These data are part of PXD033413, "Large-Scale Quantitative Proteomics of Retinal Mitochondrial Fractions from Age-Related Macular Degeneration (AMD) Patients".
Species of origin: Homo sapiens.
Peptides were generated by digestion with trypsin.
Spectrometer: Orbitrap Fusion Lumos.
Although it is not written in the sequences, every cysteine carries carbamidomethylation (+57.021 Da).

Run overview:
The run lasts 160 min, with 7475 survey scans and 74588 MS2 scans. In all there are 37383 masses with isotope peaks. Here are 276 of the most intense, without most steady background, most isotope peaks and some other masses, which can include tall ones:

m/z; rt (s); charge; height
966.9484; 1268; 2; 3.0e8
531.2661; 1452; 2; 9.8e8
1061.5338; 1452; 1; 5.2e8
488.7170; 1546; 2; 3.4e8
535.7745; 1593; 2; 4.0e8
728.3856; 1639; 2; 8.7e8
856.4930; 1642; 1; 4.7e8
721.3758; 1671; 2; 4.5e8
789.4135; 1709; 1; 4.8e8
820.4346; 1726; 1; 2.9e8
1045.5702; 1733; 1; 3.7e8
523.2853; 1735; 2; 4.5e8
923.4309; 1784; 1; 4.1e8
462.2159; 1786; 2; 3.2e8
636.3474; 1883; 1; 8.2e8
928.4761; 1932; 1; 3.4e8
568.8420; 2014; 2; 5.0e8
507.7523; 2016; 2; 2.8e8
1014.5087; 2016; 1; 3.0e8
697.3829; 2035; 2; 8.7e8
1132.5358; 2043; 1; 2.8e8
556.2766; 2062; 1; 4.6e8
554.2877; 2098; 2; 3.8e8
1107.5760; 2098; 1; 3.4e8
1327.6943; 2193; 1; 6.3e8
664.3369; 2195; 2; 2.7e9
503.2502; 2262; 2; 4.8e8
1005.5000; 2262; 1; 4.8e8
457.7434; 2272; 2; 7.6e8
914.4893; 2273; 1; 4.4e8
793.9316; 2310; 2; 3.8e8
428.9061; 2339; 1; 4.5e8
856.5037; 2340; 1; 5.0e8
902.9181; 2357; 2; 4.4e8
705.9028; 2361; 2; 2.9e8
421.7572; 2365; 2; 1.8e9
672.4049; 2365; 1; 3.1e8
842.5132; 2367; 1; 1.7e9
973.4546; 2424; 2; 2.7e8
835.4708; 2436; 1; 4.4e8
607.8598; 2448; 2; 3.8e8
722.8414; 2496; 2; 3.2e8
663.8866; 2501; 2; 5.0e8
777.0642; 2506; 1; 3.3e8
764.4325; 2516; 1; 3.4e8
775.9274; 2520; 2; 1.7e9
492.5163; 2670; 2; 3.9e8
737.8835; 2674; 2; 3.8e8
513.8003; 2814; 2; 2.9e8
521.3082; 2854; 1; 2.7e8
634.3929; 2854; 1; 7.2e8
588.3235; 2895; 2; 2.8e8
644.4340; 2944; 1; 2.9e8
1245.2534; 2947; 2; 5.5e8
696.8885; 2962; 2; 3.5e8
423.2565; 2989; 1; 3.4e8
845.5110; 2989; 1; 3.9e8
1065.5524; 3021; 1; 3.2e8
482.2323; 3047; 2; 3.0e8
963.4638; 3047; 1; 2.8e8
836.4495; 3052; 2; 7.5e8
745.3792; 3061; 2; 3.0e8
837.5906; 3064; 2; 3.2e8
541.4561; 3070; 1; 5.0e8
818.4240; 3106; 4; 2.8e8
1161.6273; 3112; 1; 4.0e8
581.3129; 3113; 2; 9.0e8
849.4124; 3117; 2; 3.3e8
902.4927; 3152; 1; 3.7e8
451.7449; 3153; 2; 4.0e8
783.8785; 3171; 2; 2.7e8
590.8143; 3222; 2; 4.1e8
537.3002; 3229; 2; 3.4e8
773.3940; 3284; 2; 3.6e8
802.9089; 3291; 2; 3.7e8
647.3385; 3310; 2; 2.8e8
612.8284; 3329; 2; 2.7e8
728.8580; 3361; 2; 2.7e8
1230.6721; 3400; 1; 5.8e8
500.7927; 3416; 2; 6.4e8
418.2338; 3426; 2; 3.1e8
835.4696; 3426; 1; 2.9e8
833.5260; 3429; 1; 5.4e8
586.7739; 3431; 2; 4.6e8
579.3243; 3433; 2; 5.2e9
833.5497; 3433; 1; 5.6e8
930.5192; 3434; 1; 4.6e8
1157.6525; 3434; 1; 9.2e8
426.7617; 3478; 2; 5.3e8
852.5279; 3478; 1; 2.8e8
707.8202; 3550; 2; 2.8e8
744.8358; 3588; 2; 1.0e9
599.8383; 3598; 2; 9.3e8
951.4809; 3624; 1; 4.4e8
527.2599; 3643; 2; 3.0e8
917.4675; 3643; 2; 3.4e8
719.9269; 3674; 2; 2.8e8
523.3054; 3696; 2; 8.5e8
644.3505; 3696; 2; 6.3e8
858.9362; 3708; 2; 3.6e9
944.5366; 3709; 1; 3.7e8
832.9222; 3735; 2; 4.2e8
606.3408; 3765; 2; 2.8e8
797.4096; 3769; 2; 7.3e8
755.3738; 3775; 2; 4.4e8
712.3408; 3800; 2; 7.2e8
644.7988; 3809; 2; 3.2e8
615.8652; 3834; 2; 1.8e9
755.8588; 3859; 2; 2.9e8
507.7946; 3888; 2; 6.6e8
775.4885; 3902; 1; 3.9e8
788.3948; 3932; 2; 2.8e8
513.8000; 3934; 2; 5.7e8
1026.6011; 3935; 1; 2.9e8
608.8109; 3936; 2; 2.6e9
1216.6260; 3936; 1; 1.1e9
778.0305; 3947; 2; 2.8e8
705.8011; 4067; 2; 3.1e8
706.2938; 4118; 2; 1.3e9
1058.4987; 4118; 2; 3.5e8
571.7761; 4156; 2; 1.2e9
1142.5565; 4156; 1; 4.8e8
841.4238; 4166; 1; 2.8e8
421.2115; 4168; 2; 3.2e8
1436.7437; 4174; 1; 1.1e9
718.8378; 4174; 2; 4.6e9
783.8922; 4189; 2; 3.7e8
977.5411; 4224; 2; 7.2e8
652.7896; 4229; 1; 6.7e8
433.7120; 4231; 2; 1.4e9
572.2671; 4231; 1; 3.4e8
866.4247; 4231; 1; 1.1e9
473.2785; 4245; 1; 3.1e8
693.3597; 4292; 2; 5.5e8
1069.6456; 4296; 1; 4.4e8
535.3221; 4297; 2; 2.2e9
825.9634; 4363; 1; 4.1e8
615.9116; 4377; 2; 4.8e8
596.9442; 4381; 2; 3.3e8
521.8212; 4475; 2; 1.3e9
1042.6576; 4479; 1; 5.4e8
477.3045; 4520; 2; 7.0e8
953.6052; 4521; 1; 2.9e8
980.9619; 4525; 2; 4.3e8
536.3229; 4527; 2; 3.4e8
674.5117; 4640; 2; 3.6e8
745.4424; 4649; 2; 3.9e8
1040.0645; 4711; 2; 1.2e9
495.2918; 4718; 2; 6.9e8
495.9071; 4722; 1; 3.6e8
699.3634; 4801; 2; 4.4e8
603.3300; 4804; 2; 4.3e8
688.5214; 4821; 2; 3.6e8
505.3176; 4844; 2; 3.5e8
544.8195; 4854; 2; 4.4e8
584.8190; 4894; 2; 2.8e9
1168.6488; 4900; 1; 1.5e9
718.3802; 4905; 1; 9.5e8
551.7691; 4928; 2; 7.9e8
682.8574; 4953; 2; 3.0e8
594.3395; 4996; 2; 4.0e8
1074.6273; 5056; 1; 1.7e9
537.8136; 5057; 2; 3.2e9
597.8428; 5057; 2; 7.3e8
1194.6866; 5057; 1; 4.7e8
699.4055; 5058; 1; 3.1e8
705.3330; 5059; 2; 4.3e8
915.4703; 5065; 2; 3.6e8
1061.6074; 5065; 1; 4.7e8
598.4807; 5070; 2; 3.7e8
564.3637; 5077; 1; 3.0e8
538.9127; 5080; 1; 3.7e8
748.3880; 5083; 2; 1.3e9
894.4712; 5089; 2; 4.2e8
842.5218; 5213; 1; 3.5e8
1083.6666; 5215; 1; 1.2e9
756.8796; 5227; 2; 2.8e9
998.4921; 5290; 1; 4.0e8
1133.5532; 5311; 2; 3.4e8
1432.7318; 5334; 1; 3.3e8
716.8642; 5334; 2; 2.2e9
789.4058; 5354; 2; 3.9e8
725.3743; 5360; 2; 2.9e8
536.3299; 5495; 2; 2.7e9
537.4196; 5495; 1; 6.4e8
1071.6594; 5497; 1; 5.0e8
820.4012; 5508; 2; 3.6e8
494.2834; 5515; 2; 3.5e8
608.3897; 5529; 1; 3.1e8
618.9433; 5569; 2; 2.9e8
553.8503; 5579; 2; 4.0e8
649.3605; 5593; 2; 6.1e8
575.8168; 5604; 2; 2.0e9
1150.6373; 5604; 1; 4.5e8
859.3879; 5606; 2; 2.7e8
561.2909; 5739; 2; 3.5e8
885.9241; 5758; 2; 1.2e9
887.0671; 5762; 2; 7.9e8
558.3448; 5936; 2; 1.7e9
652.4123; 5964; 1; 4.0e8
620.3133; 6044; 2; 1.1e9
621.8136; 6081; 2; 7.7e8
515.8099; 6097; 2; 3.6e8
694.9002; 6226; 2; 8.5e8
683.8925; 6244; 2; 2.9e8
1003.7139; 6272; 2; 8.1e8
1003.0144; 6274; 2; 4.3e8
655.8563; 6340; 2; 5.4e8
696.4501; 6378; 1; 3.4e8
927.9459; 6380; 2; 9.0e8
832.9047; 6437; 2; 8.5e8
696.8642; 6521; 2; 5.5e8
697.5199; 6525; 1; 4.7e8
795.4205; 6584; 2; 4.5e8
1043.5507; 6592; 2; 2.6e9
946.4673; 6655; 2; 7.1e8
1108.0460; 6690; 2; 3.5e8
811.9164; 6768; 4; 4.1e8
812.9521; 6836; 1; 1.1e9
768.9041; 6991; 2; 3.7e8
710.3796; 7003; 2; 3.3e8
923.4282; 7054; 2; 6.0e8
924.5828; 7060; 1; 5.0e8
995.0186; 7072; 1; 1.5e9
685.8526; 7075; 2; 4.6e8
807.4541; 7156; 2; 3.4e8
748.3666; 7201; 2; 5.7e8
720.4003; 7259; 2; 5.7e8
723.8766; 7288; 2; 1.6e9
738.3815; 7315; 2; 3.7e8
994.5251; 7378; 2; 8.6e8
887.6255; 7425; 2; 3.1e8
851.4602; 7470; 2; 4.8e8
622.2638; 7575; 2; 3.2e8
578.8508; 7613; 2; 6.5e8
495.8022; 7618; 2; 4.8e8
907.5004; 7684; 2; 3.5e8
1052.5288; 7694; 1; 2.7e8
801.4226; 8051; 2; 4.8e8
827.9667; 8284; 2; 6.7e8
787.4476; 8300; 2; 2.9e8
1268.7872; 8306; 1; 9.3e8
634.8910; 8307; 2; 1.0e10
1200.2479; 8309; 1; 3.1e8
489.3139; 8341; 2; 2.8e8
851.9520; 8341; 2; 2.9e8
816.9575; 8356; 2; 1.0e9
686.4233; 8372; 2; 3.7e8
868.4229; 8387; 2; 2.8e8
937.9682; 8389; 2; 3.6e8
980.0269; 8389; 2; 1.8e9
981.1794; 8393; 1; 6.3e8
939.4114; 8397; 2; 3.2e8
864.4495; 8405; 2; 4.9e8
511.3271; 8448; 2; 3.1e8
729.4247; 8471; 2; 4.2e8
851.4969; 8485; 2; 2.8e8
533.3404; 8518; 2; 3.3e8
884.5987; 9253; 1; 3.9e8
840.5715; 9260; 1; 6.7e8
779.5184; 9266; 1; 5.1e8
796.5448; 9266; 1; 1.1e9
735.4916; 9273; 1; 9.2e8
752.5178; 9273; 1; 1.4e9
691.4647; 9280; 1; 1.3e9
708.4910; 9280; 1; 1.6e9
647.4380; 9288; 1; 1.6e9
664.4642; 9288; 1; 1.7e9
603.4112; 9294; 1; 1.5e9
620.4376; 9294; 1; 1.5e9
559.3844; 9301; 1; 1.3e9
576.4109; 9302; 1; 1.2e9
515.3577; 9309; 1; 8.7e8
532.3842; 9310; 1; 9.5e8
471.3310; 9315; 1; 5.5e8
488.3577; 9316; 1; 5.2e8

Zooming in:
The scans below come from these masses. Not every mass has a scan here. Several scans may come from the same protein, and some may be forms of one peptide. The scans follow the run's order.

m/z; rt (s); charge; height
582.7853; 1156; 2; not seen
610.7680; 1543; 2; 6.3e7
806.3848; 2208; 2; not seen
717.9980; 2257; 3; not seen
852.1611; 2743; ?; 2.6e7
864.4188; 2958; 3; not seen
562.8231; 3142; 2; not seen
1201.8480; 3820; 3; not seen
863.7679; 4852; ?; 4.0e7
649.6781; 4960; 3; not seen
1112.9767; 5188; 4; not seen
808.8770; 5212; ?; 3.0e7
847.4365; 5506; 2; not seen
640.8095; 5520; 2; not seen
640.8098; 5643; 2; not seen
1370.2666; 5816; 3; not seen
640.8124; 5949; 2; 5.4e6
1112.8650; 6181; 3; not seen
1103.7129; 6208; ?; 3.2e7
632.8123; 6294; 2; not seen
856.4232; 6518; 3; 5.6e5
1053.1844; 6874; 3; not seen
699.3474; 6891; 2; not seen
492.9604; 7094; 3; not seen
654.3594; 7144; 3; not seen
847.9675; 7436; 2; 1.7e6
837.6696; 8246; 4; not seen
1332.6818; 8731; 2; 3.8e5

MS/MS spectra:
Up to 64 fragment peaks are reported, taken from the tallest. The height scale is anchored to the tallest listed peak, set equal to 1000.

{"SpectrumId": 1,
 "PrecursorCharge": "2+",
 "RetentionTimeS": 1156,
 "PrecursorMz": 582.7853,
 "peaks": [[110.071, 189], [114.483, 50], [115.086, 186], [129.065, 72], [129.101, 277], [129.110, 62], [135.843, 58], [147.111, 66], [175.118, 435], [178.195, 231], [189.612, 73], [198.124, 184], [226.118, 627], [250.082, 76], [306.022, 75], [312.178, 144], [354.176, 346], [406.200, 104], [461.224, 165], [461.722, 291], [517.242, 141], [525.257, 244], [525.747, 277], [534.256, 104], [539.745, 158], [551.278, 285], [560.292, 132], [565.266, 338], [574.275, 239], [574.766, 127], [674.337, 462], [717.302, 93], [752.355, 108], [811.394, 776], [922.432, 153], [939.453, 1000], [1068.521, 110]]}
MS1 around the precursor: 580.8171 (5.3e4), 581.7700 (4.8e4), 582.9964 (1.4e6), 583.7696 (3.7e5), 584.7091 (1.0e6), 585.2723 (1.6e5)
Best hit: PQQHNFTHR
Conf.: 99%
Source protein: Transducin beta-like protein 2 (TBL2, Q9Y4P3)
Identified fragments: y1 at 175.118, y2 at 312.178, y4 at 560.292, y5 at 674.337, y6 at 811.394, y6^2 at 406.200, y7 at 939.453, y8^2 at 534.256, b2 at 226.118, b3 at 354.176, y7-NH3 at 922.432, y7-H2O^2 at 461.224, y7-NH3^2 at 461.722, y8-H2O^2 at 525.257, y8-NH3^2 at 525.747, a2 at 198.124, precursor-NH3^2 at 574.275, Imm-H at 110.071

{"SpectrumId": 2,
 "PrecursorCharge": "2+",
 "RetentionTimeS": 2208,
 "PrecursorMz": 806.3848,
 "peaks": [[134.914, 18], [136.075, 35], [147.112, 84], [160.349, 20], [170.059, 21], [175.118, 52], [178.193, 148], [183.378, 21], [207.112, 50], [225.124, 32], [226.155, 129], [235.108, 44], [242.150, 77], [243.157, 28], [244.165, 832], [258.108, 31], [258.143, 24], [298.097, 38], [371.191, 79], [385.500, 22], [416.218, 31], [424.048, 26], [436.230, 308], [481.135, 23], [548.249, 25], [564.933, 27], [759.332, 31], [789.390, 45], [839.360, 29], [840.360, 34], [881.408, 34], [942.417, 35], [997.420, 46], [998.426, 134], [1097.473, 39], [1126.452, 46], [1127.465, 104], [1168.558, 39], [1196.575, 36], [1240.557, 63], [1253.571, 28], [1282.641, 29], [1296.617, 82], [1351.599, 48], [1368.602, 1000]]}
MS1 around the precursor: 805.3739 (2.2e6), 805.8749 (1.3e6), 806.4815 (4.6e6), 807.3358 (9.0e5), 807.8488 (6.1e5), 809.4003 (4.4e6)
Best hit: AYVFERDQ[+0.9840]SVGDPK
Conf.: 95%
Source protein: Lysosome membrane protein 2 (SCARB2, Q14108)
Identified fragments: y1 at 147.112, y2 at 244.165, y4 at 416.218, b2 at 235.108, b7 at 881.408, b9 at 1097.473, b10 at 1196.575, b11 at 1253.571, b12 at 1368.602, y2-H2O at 226.155, b12-NH3 at 1351.599, a2 at 207.112, a10 at 1168.558, internal-FERD at 548.249, Imm-Y at 136.075

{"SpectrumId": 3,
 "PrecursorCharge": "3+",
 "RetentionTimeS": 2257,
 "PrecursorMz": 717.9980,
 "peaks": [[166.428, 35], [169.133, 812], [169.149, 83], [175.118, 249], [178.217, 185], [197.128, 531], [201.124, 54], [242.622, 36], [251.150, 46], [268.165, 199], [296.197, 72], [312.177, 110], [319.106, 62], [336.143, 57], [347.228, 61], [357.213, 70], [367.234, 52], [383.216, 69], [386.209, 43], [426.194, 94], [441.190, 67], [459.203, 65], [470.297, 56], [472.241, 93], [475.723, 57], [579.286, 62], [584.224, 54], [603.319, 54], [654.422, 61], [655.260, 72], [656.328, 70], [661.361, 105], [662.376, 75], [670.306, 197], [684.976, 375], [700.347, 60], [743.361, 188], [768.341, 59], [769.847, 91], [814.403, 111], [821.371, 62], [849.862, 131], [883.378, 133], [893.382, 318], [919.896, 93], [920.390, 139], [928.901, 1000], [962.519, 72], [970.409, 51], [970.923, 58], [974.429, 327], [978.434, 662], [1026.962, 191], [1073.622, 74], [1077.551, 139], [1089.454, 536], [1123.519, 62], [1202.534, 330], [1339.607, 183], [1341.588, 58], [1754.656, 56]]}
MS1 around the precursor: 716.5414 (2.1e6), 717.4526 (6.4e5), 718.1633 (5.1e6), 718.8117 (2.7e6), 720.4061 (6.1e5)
Best hit: VPVASCAQHLDCASCLAHR
Conf.: 99%
Source protein: Plexin-B1 (PLXNB1, O43157)
Identified fragments: y1 at 175.118, y2 at 312.177, y3 at 383.216, y5 at 656.328, y6 at 743.361, y7 at 814.403, y8 at 974.429, y9 at 1089.454, y10 at 1202.534, y11 at 1339.607, y11^2 at 670.306, y13^2 at 769.847, y14^2 at 849.862, y15^2 at 893.382, y16^2 at 928.901, y17^2 at 978.434, y18^2 at 1026.962, y18^3 at 684.976, b2 at 197.128, b3 at 296.197, b4 at 367.234, b9^2 at 475.723, y16-H2O^2 at 919.896, y16-NH3^2 at 920.390, a2 at 169.133, internal-HL at 251.150, internal-PVA at 268.165, internal-ASC at 319.106

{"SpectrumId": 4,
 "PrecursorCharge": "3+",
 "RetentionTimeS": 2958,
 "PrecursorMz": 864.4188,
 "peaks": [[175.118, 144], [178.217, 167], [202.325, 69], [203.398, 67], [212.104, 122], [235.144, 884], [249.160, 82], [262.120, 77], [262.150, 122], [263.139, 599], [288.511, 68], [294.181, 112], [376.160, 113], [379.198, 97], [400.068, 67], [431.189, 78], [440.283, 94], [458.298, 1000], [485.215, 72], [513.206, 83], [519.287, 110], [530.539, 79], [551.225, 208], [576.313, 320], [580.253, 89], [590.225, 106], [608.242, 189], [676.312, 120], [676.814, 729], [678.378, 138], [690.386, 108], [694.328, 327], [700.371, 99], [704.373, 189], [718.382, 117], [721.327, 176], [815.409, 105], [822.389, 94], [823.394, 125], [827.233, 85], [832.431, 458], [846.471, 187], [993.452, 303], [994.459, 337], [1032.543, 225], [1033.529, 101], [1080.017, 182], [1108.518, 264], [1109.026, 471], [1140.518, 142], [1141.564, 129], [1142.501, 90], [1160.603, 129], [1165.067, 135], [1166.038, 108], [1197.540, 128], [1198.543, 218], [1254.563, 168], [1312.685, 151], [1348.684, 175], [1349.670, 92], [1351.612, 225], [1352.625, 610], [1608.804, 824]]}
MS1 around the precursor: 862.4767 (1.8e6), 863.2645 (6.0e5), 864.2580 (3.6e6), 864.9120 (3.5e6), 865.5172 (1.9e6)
Best hit: VYLGPGSDGHPYSTQSIQQGSAVSR
Conf.: 99%
Source protein: Plexin-B1 (PLXNB1, O43157)
Identified fragments: y1 at 175.118, y2 at 262.150, y5 at 519.287, y6 at 576.313, y7 at 704.373, y8 at 832.431, y10 at 1032.543, y11 at 1160.603, y13 at 1348.684, y15 at 1608.804, y21^2 at 1080.017, y22^2 at 1108.518, y23^2 at 1165.067, b2 at 263.139, y8-NH3 at 815.409, y19-NH3^2 at 994.459, a2 at 235.144, internal-GPG at 212.104, internal-HPYS at 485.215, internal-PGSDGH at 551.225, y22^2 isotope at 1109.026
Probably co-isolated: FGGNPGGFGNQGGFGNSR, charge 2, m/z 863.89; its peaks: b3 at 262.120, b4 at 376.160, y7 at 694.328, y8 at 822.389, y10 at 993.452, y11 at 1140.518, y12 at 1197.540, y13 at 1254.563, y14 at 1351.612

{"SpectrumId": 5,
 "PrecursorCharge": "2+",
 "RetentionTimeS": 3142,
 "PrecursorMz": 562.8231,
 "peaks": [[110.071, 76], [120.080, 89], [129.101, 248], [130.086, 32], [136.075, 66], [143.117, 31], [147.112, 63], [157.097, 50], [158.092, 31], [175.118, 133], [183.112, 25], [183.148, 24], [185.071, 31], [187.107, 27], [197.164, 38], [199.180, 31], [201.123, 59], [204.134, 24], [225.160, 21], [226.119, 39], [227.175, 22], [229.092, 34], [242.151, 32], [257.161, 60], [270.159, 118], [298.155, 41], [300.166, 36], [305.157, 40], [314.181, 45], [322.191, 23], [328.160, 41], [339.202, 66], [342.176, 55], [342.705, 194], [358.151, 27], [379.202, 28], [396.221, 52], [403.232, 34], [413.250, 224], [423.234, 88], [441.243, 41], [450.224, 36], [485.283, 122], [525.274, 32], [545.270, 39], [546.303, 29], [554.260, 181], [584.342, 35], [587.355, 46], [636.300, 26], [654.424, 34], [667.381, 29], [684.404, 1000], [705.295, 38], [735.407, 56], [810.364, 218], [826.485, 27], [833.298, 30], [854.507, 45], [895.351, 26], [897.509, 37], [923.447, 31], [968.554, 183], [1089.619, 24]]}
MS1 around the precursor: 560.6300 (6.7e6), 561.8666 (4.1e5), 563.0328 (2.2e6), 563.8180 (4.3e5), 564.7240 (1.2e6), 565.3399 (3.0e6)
Best hit: GVGGGIPPITTR
Conf.: 99%
Source protein: Plexin-B1 (PLXNB1, O43157)
Identified fragments: y1 at 175.118, y5 at 587.355, y6 at 684.404, y6^2 at 342.705, y8 at 854.507, y10 at 968.554, b2 at 157.097, b5 at 328.160, b6 at 441.243, y1-NH3 at 158.092, y6-NH3 at 667.381, b6-H2O at 423.234, a2 at 129.101, a5 at 300.166, a6 at 413.250

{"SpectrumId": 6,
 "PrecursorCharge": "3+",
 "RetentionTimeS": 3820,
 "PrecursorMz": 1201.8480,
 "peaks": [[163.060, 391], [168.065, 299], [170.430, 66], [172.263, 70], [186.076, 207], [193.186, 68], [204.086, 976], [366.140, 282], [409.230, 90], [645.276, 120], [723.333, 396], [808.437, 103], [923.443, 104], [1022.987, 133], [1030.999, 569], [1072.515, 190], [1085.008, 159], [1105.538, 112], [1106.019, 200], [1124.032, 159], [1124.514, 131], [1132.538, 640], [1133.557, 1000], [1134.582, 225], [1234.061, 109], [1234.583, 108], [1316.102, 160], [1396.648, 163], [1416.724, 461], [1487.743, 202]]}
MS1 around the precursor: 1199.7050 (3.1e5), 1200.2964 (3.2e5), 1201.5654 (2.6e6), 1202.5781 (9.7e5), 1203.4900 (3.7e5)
Best hit: N[+1540.5285]ESDKAPWPLSLPGCPHR isolated at M+2
Conf.: 90%
Source protein: Lysosomal acid phosphatase (ACP2, P11117)
Identified fragments: y3 at 409.230, y6 at 723.333, y8 at 923.443, y12 at 1416.724, y13 at 1487.743, y14^2 at 808.437, b6 at 645.276, ox HexNAc-2H2O at 168.065, ox HexNAc-H2O at 186.076, ox HexNAc at 204.086, ox HexHexNAc at 366.140, Y0^2 at 1030.999, Y1^2 at 1132.538, Y2^2 at 1234.061

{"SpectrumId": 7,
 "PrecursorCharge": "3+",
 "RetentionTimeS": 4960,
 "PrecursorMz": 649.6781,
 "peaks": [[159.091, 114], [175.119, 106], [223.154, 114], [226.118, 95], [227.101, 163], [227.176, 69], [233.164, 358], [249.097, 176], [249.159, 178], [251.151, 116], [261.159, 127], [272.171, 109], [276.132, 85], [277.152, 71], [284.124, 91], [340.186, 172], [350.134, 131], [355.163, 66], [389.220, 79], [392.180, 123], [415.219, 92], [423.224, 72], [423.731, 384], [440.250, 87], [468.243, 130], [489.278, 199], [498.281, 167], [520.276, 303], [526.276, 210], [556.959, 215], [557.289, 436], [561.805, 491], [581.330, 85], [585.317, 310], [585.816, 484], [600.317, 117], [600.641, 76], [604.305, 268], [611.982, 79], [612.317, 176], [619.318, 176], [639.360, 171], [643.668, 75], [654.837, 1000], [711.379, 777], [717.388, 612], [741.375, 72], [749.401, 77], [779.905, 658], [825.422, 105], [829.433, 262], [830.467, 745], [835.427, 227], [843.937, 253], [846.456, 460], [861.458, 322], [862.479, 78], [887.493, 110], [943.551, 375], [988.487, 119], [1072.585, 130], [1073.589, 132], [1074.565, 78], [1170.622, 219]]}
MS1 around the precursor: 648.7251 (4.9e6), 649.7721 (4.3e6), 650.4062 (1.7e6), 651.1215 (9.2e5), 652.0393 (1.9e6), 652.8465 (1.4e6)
Best hit: LFQHIADYLPSYARPR
Conf.: 99%
Source protein: Long-chain fatty acid transport protein 2 (SLC27A2, O14975)
Identified fragments: y1 at 175.119, y2 at 272.171, y6 at 749.401, y7 at 846.456, y7^2 at 423.731, y9^2 at 561.805, y10^2 at 619.318, y11^2 at 654.837, y12^2 at 711.379, y13^2 at 779.905, y13^3 at 520.276, y14^2 at 843.937, y15^3 at 611.982, b2 at 261.159, b3 at 389.220, b4 at 526.276, b5 at 639.360, b7 at 825.422, b8 at 988.487, y7-NH3 at 829.433, y7-NH3^2 at 415.219, y14-NH3^2 at 835.427, a2 at 233.164, a4 at 498.281, precursor-H2O^3 at 643.668, internal-HI-CO at 223.154, internal-YL-CO at 249.159, internal-HI at 251.151, internal-FQ at 276.132, internal-YL at 277.152, internal-ADY at 350.134, internal-DYL at 392.180

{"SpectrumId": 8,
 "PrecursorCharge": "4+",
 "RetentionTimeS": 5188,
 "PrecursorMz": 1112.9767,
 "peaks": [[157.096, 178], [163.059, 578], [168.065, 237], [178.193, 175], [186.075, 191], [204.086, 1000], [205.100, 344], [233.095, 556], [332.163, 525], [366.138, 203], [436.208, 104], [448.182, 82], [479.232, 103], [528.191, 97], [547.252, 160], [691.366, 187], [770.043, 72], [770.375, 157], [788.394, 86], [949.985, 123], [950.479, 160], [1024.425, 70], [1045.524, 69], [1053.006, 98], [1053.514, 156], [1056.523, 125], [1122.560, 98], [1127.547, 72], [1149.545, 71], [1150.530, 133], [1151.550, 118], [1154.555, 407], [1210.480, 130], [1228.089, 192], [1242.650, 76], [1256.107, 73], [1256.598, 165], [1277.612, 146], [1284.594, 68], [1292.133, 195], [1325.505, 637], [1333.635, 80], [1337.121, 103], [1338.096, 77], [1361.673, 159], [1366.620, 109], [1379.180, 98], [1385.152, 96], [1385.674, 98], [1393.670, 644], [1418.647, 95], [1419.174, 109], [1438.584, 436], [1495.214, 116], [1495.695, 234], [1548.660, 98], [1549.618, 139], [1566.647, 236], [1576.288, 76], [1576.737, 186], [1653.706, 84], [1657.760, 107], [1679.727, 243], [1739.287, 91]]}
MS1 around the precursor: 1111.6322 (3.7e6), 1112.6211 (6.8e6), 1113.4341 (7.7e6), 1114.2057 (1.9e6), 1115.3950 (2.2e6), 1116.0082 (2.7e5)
Best hit: TMVFPVM[+15.9949]YLN[+1864.6342]ESVHIDKETASR isolated at M+1
Conf.: 90%
Source protein: Lysosome membrane protein 2 (SCARB2, Q14108)
Identified fragments: y6 at 691.366, y9 at 1056.523, y11 at 1242.650, y18^2 at 1053.006, b2 at 233.095, b3 at 332.163, b4 at 479.232, y7-H2O at 788.394, b11-CH4SO at 1277.612, a2 at 205.100, ox HexNAc-2H2O at 168.065, ox HexNAc-H2O at 186.075, ox HexNAc at 204.086, ox HexHexNAc at 366.138, ox Hex2HexNAc at 528.191, Y0^2 at 1292.133, Y1^2 at 1393.670, Y2^2 at 1495.214, y18^2 isotope at 1053.514

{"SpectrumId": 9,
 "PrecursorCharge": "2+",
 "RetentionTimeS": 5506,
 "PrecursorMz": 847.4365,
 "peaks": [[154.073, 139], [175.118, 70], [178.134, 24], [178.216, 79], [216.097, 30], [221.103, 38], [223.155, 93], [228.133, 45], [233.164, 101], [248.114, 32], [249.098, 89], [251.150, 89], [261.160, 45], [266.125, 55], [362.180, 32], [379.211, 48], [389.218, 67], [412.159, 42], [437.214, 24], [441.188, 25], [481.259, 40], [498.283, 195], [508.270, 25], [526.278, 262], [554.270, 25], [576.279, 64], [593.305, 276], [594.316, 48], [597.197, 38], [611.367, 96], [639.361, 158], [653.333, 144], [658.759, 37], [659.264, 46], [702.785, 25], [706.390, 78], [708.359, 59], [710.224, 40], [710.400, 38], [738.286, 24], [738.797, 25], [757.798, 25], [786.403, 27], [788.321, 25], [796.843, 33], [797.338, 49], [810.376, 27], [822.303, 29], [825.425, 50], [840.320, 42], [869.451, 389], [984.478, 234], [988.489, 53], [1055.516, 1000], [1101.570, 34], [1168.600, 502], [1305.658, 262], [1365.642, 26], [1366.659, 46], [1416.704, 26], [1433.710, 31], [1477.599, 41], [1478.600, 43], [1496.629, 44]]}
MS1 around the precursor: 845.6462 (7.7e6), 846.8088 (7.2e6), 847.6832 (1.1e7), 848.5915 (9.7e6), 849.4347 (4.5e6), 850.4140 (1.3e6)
Compared with scan 7, the neutral mass is about 253.15 Da lighter. Recurring here: that scan's b2, b3, b4, b5, b7, b8 and y1. Shifted by that mass, divided by the ion's charge: that scan's y7 to 593.305 (y5 here), y13^2 to 653.333 (y11^2 here).
Best hit: LFQHIADYLPSYAR
Conf.: 99%
Source protein: Long-chain fatty acid transport protein 2 (SLC27A2, O14975)
Identified fragments: y1 at 175.118, y5 at 593.305, y6 at 706.390, y7 at 869.451, y8 at 984.478, y9 at 1055.516, y10 at 1168.600, y11 at 1305.658, y11^2 at 653.333, y12 at 1433.710, b2 at 261.160, b3 at 389.218, b4 at 526.278, b5 at 639.361, b6 at 710.400, b7 at 825.425, b8 at 988.489, b9 at 1101.570, y5-NH3 at 576.279, y12-H2O^2 at 708.359, b4-H2O at 508.270, a2 at 233.164, a4 at 498.283, a5 at 611.367, internal-HI-CO at 223.155, internal-HI at 251.150, internal-QH at 266.125, internal-QHI at 379.211, internal-HIAD at 437.214

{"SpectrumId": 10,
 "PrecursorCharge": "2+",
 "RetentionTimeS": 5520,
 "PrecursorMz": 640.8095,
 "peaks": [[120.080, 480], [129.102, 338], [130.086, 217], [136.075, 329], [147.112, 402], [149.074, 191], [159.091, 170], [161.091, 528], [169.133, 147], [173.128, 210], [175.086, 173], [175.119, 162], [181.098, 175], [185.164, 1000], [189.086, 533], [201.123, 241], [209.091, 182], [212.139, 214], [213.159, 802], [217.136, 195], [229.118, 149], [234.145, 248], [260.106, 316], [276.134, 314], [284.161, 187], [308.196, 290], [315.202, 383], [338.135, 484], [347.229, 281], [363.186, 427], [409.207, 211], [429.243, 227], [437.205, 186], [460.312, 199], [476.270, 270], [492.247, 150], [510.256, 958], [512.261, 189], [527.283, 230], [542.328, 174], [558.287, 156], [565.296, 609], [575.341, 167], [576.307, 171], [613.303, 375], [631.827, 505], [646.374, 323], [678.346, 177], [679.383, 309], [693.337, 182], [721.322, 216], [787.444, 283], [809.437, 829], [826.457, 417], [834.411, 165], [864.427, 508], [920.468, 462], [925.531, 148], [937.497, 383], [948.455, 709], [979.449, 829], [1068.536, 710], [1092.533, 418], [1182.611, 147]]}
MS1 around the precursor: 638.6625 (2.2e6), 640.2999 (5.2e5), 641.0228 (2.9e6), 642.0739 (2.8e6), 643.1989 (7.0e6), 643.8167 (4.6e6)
Best hit: TSLDWW[+15.9949]ITDK
Conf.: 70%
Other candidates: none of these, 30%
Source protein: Lysosome membrane protein 2 (SCARB2, Q14108), if the peptide is right
Identified fragments: y1 at 147.112, y3 at 363.186, y4 at 476.270, y5 at 678.346, y6 at 864.427, y7 at 979.449, y8 at 1092.533, b2 at 189.086, y1-H2O at 129.102, y1-NH3 at 130.086, b3-H2O at 284.161, a2 at 161.091, Imm-W at 159.091

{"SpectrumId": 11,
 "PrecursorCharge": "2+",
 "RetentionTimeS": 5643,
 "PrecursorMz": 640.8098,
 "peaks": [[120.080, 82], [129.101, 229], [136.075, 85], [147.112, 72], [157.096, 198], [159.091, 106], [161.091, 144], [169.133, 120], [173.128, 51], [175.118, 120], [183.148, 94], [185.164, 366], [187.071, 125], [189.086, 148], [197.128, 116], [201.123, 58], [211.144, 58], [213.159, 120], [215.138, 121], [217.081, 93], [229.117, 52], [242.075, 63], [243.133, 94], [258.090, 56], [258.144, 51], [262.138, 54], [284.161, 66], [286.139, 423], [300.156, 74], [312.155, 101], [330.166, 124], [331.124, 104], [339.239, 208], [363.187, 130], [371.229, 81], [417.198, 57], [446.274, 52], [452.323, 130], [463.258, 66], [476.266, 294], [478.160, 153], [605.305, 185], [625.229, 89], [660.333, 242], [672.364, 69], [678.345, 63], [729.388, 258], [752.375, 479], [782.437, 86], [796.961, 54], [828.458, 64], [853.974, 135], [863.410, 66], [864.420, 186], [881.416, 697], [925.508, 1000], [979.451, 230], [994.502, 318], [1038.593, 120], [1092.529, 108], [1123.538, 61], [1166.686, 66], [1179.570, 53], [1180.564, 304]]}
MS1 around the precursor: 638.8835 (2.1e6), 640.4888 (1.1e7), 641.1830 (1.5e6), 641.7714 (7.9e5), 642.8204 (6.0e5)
Best hit: TSLDWW[+15.9949]ITDK
Conf.: 70%
Other candidates: none of these, 30%
Source protein: Lysosome membrane protein 2 (SCARB2, Q14108), if the peptide is right
Identified fragments: y1 at 147.112, y2 at 262.138, y3 at 363.187, y4 at 476.266, y5 at 678.345, y6 at 864.420, y7 at 979.451, y8 at 1092.529, y9 at 1179.570, b2 at 189.086, b4 at 417.198, y1-H2O at 129.101, y5-H2O at 660.333, b3-H2O at 284.161, a2 at 161.091, Imm-W at 159.091

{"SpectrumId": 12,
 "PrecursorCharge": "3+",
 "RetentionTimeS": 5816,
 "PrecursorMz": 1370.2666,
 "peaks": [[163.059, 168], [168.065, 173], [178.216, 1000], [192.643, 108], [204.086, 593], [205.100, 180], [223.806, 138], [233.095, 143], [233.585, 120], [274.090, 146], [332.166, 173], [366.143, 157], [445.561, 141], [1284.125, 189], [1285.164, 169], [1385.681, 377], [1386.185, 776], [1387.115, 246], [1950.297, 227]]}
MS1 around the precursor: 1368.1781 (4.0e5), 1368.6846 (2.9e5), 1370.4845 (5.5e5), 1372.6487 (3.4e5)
Best hit: unassigned

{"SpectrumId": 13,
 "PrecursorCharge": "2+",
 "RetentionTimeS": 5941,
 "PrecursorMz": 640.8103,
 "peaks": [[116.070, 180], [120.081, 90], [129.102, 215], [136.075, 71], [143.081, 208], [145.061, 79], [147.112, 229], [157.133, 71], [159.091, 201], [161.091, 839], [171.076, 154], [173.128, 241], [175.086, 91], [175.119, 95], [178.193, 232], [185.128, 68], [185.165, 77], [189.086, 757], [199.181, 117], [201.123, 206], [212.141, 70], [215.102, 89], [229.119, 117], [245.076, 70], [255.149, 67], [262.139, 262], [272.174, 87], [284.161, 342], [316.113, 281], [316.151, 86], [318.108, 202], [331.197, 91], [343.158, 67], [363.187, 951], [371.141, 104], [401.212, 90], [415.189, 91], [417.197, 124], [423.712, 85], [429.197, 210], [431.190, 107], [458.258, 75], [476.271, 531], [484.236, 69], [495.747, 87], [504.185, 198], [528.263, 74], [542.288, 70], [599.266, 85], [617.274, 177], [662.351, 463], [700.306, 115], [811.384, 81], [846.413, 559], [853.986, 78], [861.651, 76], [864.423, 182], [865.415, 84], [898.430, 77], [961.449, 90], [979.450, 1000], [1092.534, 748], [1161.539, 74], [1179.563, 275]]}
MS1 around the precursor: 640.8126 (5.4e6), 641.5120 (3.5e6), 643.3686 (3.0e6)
Best hit: TSLDW[+15.9949]WITDK
Conf.: 75%
Other candidates: none of these, 25%
Source protein: Lysosome membrane protein 2 (SCARB2, Q14108), if the peptide is right
Identified fragments: y1 at 147.112, y2 at 262.139, y3 at 363.187, y4 at 476.271, y5 at 662.351, y6 at 864.423, y7 at 979.450, y8 at 1092.534, y9 at 1179.563, b2 at 189.086, b4 at 417.197, y1-H2O at 129.102, y4-H2O at 458.258, y6-H2O at 846.413, y6-H2O^2 at 423.712, b2-H2O at 171.076, b3-H2O at 284.161, a2 at 161.091, internal-SL-CO at 173.128, internal-SL at 201.123, internal-LD at 229.119, internal-SLD at 316.151, internal-DW[+15.9949] at 318.108, internal-LDW[+15.9949] at 431.190, internal-DW[+15.9949]W at 504.185, internal-LDW[+15.9949]W at 617.274, Imm-W at 159.091

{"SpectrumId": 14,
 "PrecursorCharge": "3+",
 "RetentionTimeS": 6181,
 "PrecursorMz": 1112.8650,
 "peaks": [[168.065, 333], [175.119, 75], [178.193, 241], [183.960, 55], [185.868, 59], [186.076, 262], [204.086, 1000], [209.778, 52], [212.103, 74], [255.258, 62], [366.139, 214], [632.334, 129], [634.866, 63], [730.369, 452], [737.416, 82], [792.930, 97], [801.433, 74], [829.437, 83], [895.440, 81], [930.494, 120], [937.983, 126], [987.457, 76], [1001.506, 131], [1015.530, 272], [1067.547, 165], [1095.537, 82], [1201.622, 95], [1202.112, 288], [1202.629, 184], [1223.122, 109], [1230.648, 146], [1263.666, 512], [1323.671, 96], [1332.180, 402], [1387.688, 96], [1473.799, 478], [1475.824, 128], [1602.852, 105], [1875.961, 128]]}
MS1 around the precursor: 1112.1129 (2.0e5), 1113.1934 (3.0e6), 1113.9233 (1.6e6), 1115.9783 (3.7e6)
Best hit: FNPNISWQPIPVHTVPITEDR with an N-glycan of about 876 Da, composition not settled
Conf.: 90%
Source protein: Lysosomal acid phosphatase (ACP2, P11117)
Identified fragments: y1 at 175.119, y6 at 730.369, y7 at 829.437, y8 at 930.494, y9 at 1067.547, y11 at 1263.666, y11^2 at 632.334, y13 at 1473.799, y14^2 at 801.433, y16^2 at 937.983, b8 at 987.457, y14-NH3^2 at 792.930, ox HexNAc-2H2O at 168.065, ox HexNAc-H2O at 186.076, ox HexNAc at 204.086, ox HexHexNAc at 366.139, Y0^2 at 1230.648, Y1^2 at 1332.180, internal-NP at 212.103

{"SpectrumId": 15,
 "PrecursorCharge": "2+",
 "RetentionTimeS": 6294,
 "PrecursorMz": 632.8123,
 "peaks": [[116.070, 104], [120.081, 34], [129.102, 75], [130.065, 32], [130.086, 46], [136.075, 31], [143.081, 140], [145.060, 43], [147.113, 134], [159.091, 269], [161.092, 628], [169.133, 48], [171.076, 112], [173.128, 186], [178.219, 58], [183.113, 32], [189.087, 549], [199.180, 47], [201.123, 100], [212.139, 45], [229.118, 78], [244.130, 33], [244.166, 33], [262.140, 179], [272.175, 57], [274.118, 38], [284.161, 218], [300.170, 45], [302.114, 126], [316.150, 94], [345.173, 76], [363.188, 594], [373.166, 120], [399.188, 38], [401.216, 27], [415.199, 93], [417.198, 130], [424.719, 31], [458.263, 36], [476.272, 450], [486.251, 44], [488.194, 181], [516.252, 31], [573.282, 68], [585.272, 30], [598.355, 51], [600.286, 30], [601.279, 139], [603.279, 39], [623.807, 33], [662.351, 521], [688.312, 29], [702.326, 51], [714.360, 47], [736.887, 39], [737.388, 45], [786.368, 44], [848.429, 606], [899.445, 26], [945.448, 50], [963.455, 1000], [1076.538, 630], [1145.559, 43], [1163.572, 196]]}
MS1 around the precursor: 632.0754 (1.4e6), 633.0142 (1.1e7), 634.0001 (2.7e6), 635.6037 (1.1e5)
Best hit: TSLDWWITDK
Conf.: 99%
Source protein: Lysosome membrane protein 2 (SCARB2, Q14108)
Identified fragments: y1 at 147.113, y2 at 262.140, y3 at 363.188, y4 at 476.272, y5 at 662.351, y6 at 848.429, y6^2 at 424.719, y7 at 963.455, y8 at 1076.538, y9 at 1163.572, b2 at 189.087, b4 at 417.198, b5 at 603.279, y1-H2O at 129.102, y1-NH3 at 130.086, y2-H2O at 244.130, y3-H2O at 345.173, y4-H2O at 458.263, y7-H2O at 945.448, y9-H2O at 1145.559, y9-H2O^2 at 573.282, b2-H2O at 171.076, b3-H2O at 284.161, b4-H2O at 399.188, b5-H2O at 585.272, a2 at 161.092, precursor-H2O^2 at 623.807, internal-SL-CO at 173.128, internal-SL-H2O at 183.113, internal-SL at 201.123, internal-LD at 229.118, internal-WI-CO at 272.175, internal-DW-CO at 274.118, internal-WI at 300.170, internal-DW at 302.114, internal-SLD at 316.150, internal-WW at 373.166, internal-WIT at 401.216, internal-LDW at 415.199, internal-WWI at 486.251, internal-DWW at 488.194, internal-LDWW at 601.279, Imm-W at 159.091

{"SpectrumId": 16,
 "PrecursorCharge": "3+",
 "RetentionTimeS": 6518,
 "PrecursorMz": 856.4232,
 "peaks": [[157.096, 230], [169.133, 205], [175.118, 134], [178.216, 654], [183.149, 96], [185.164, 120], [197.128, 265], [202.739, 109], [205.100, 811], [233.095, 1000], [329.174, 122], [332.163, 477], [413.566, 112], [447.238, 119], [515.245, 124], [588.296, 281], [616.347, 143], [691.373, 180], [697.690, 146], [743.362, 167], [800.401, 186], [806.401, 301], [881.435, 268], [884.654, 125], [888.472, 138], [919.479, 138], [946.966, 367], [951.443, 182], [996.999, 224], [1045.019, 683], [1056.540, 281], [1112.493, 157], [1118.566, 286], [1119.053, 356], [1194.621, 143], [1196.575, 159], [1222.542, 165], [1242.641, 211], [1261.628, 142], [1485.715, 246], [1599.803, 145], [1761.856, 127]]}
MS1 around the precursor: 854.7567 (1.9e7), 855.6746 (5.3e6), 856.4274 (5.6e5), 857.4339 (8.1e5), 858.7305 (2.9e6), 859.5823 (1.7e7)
Best hit: TMVFPVMYLNESVHIDKETASR
Conf.: 99%
Source protein: Lysosome membrane protein 2 (SCARB2, Q14108)
Identified fragments: y1 at 175.118, y6 at 691.373, y8 at 919.479, y9 at 1056.540, y11 at 1242.641, y13 at 1485.715, y13^2 at 743.362, y16^2 at 946.966, y18^2 at 1045.019, y19^2 at 1118.566, b2 at 233.095, b3 at 332.163, b7 at 806.401, b10 at 1196.575, b15 at 1761.856, b15^2 at 881.435, b8-H2O at 951.443, a2 at 205.100, internal-PV-CO at 169.133, internal-PV at 197.128

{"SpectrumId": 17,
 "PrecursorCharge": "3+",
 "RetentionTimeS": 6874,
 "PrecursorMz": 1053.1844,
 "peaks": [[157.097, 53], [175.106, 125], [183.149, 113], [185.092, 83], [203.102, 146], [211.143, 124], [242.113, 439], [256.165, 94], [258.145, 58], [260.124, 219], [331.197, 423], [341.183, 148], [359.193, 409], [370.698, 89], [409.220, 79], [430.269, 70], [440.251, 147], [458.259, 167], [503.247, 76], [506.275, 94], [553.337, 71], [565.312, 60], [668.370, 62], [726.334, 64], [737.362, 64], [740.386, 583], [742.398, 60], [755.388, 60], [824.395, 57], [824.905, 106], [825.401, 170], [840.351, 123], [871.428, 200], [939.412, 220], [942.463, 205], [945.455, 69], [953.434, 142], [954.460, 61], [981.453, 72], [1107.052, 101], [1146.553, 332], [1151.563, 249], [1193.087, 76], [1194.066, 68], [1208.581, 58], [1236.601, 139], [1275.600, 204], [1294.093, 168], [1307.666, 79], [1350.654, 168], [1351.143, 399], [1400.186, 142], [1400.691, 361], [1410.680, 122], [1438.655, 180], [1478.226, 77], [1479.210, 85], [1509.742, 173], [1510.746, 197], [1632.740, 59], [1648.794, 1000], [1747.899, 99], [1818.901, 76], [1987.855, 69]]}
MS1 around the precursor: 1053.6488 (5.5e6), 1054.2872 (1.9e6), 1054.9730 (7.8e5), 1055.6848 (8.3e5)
Best hit: TTGVVLDSGDGVTHAVPIYEGFAMPHSIMR
Conf.: 99%
Source protein: Beta-centractin (ACTR1B, P42025) (or a close relative)
Identified fragments: y4 at 506.275, y6 at 740.386, y6^2 at 370.698, y7 at 871.428, y8 at 942.463, y10 at 1146.553, y11 at 1275.600, y12 at 1438.655, y14 at 1648.794, y14^2 at 824.905, y16 at 1818.901, y20^2 at 1107.052, y22^2 at 1193.087, y23^2 at 1236.601, y24^2 at 1294.093, y25^2 at 1350.654, y26^2 at 1400.186, y28^2 at 1478.226, b2 at 203.102, b3 at 260.124, b4 at 359.193, b5 at 458.259, b10 at 945.455, b15 at 1410.680, b16 at 1509.742, b16^2 at 755.388, b2-H2O at 185.092, b3-H2O at 242.113, b4-H2O at 341.183, b5-H2O at 440.251, b6-H2O at 553.337, b7-H2O at 668.370, a2 at 175.106, a4 at 331.197, internal-GV at 157.097, internal-PI-CO at 183.149, internal-PI at 211.143, internal-GVV at 256.165, internal-TGV at 258.145, internal-VTHA at 409.220, internal-PIYE at 503.247, y14^2 isotope at 825.401, y26^2 isotope at 1400.691, b16 isotope at 1510.746

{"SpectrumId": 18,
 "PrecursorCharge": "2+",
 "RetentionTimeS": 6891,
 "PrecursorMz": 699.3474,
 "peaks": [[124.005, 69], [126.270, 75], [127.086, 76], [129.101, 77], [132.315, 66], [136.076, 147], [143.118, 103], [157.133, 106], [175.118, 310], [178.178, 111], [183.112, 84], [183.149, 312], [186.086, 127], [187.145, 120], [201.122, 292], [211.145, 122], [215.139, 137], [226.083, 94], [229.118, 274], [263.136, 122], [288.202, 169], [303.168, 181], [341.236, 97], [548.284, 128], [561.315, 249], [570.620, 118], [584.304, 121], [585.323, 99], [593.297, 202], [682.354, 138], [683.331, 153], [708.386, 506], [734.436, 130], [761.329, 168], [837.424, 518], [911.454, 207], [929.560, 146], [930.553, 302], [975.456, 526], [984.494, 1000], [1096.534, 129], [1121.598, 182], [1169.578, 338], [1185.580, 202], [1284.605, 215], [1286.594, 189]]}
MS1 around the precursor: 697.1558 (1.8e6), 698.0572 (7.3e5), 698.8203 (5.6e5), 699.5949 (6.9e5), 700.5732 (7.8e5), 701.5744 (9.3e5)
Best hit: LDGQFEFCLLR
Conf.: 99%
Source protein: Gasdermin-E (GSDME, O60443)
Identified fragments: y1 at 175.118, y2 at 288.202, y4 at 561.315, y5 at 708.386, y6 at 837.424, y7 at 984.494, y9 at 1169.578, y10 at 1284.605, b2 at 229.118, a2 at 201.122, internal-GQ at 186.086

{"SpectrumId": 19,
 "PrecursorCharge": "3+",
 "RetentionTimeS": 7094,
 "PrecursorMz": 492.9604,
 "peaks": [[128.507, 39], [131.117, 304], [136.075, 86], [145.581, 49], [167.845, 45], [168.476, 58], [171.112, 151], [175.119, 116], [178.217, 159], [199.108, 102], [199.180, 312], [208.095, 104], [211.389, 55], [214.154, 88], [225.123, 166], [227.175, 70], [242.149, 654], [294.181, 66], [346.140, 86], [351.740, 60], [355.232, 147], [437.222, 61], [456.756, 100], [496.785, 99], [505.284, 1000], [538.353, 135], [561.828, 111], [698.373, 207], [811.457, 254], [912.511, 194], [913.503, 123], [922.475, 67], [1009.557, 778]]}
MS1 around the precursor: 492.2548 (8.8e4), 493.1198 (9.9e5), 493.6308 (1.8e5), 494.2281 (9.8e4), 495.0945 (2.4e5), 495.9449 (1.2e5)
Best hit: LQIIPTLCHLLR
Conf.: 99%
Source protein: Gasdermin-E (GSDME, O60443)
Identified fragments: y1 at 175.119, y5 at 698.373, y6 at 811.457, y7 at 912.511, y7^2 at 456.756, y8 at 1009.557, y8^2 at 505.284, y9^2 at 561.828, b2 at 242.149, b3 at 355.232, b2-NH3 at 225.123, a2 at 214.154, internal-PT-CO at 171.112, internal-PT at 199.108, internal-II-CO at 199.180, internal-II at 227.175

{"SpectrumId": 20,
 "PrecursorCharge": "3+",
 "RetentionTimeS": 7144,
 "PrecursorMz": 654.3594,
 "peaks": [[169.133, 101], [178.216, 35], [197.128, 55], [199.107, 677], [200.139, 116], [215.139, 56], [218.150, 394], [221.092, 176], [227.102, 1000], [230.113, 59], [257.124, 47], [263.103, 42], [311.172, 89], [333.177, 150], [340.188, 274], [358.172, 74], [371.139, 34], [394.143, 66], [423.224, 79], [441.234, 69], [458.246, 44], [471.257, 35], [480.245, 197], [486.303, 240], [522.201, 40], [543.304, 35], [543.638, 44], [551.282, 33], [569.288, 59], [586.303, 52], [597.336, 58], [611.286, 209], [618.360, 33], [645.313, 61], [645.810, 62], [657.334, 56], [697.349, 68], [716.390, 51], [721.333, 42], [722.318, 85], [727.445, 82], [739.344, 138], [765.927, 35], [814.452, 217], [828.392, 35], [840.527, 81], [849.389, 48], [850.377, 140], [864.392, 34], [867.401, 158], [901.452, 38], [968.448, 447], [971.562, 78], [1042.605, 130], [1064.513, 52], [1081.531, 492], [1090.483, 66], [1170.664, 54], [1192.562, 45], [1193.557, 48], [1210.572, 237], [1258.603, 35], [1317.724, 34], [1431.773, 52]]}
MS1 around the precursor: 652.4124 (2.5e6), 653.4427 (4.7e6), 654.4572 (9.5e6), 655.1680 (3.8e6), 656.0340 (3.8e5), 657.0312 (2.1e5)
Best hit: YGLPVNFQAMLLQPNKK
Conf.: 99%
Source protein: V-type proton ATPase subunit C 1 (ATP6V1C1, P21283)
Identified fragments: y4 at 486.303, y6 at 727.445, y7 at 840.527, y8 at 971.562, y9 at 1042.605, y10 at 1170.664, y11 at 1317.724, y12 at 1431.773, y12^2 at 716.390, y13^2 at 765.927, y14^2 at 814.452, y14^3 at 543.304, b2 at 221.092, y5-NH3 at 597.336, b8-H2O at 901.452, y14^3 isotope at 543.638

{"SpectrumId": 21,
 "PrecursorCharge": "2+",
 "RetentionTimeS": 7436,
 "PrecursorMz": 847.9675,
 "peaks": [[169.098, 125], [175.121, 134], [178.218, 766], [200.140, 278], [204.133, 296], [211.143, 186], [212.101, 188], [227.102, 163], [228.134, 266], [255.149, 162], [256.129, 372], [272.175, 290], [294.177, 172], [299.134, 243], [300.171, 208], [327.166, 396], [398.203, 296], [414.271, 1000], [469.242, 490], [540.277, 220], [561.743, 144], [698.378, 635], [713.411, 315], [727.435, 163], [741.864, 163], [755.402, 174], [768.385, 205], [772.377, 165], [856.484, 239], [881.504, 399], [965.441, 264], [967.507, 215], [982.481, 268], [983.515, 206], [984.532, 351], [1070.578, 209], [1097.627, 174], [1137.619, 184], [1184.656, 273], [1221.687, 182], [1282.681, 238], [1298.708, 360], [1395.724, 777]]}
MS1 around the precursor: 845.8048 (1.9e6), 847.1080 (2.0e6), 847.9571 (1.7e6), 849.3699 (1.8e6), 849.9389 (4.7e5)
Best hit: VSLPNSLQEVVDPLGK
Conf.: 99%
Source protein: DENN domain-containing protein 4C (DENND4C, Q5VZ89)
Identified fragments: y2 at 204.133, y4 at 414.271, y7 at 727.435, y8 at 856.484, y9 at 984.532, y10 at 1097.627, y11 at 1184.656, y12 at 1298.708, y13 at 1395.724, y13^2 at 698.378, y9-NH3 at 967.507, b2-H2O at 169.098, internal-PNS at 299.134, internal-PNSLQ at 540.277

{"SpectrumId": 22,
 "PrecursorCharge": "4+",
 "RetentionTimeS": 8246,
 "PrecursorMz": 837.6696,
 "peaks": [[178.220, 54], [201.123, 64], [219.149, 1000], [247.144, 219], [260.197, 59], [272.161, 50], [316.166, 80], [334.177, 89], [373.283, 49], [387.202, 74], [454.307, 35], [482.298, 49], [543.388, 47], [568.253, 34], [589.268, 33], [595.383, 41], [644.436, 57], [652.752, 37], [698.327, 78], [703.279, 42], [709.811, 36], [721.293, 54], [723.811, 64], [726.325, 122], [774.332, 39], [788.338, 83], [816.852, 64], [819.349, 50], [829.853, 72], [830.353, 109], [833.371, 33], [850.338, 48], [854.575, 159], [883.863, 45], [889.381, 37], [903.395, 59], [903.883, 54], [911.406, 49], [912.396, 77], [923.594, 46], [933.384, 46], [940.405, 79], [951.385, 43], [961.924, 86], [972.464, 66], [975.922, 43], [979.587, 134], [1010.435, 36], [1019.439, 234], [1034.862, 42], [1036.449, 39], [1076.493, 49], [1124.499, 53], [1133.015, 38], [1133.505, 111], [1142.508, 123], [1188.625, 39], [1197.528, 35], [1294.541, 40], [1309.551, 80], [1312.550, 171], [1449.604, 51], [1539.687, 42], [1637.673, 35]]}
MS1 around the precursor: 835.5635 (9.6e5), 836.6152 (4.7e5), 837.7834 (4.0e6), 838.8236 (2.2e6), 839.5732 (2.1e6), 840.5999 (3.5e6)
Best hit: FVSAIEGMHPNQEDHETFVDIN[-17.0265]PLTGIILK
Conf.: 40%
Other candidates: none of these, 60%
Source protein: Lysosome membrane protein 2 (SCARB2, Q14108), if the peptide is right
Identified fragments: y2 at 260.197, y3 at 373.283, y5 at 543.388, y6 at 644.436, y8 at 854.575, b2 at 247.144, b3 at 334.177, b9 at 972.464, b16^2 at 911.406, b17^2 at 961.924, b20^2 at 1142.508, b3-H2O at 316.166, b4-H2O at 387.202, b20-H2O^2 at 1133.505, a2 at 219.149, internal-SAI at 272.161, internal-PLTGI at 482.298, internal-PLTGII at 595.383, internal-PNQEDH at 721.293

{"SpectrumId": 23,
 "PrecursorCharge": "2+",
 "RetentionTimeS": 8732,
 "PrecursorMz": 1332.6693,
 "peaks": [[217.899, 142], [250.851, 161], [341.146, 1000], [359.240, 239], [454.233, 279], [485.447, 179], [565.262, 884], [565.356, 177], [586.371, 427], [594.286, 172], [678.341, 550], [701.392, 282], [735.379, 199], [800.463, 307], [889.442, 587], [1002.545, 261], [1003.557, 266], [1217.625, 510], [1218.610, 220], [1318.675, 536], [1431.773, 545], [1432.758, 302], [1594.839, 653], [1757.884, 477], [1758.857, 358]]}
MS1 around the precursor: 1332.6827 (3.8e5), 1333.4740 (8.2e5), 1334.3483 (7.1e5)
Best hit: [-17.0265]-QLPQDLGTAYYLTSQAMVDNLALR
Conf.: 99%
Source protein: Enoyl-CoA hydratase domain-containing protein 3, mitochondrial (ECHDC3, Q96DC8)
Identified fragments: y3 at 359.240, y5 at 586.371, y6 at 701.392, y7 at 800.463, y9 at 1002.545, y11 at 1217.625, y12 at 1318.675, y13 at 1431.773, y14 at 1594.839, y15 at 1757.884, b5 at 565.262, b6 at 678.341, b7 at 735.379, b9-H2O at 889.442, internal-PQD at 341.146, internal-LPQD at 454.233

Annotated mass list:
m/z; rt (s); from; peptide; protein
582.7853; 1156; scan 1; PQQHNFTHR; TBL2
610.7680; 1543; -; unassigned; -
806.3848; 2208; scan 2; AYVFERDQ[+0.9840]SVGDPK; SCARB2
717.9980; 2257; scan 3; VPVASCAQHLDCASCLAHR; PLXNB1
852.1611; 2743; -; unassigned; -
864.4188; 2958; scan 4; VYLGPGSDGHPYSTQSIQQGSAVSR; PLXNB1
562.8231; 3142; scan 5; GVGGGIPPITTR; PLXNB1
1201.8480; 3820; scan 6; N[+1540.5285]ESDKAPWPLSLPGCPHR isolated at M+2; ACP2
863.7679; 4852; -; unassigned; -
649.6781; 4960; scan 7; LFQHIADYLPSYARPR; SLC27A2
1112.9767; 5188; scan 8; TMVFPVM[+15.9949]YLN[+1864.6342]ESVHIDKETASR isolated at M+1; SCARB2
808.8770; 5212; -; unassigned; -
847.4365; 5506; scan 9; LFQHIADYLPSYAR; SLC27A2
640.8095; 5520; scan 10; TSLDWW[+15.9949]ITDK (uncertain); SCARB2, if the peptide is right
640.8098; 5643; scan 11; TSLDWW[+15.9949]ITDK (uncertain); SCARB2, if the peptide is right
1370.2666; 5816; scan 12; unassigned; -
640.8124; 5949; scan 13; TSLDW[+15.9949]WITDK (uncertain); SCARB2, if the peptide is right
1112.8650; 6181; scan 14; FNPNISWQPIPVHTVPITEDR plus an N-glycan near 876 Da; its composition is open; ACP2
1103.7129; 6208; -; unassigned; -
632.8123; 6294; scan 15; TSLDWWITDK; SCARB2
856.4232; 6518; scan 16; TMVFPVMYLNESVHIDKETASR; SCARB2
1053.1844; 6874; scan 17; TTGVVLDSGDGVTHAVPIYEGFAMPHSIMR; ACTR1B (or a close relative)
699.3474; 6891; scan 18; LDGQFEFCLLR; GSDME
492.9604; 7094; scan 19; LQIIPTLCHLLR; GSDME
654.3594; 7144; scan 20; YGLPVNFQAMLLQPNKK; ATP6V1C1
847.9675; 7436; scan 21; VSLPNSLQEVVDPLGK; DENND4C
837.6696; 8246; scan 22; FVSAIEGMHPNQEDHETFVDIN[-17.0265]PLTGIILK (only a guess); SCARB2, if the peptide is right
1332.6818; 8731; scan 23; [-17.0265]-QLPQDLGTAYYLTSQAMVDNLALR; ECHDC3

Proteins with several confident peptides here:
- Scans 2, 8, 15 and 16: 3 peptides of Lysosome membrane protein 2 (SCARB2, Q14108). These scans cover residues 116-129, 235-244 and 403-424 of its 478 residues. Scans 10, 11, 13 and 22 may belong here too.
- Scans 3, 4 and 5: 3 peptides of Plexin-B1 (PLXNB1, O43157). These scans cover residues 176-187, 431-455 and 477-495 of its 2135 residues.
- Scans 6 and 14: 2 peptides of Lysosomal acid phosphatase (ACP2, P11117). These scans cover residues 130-150 and 331-348 of its 423 residues.
- Scans 7 and 9: 2 peptides of Long-chain fatty acid transport protein 2 (SLC27A2, O14975). These scans cover residues 542-557 of its 620 residues.
- Scans 18 and 19: 2 peptides of Gasdermin-E (GSDME, O60443). These scans cover residues 228-238 and 410-421 of its 496 residues.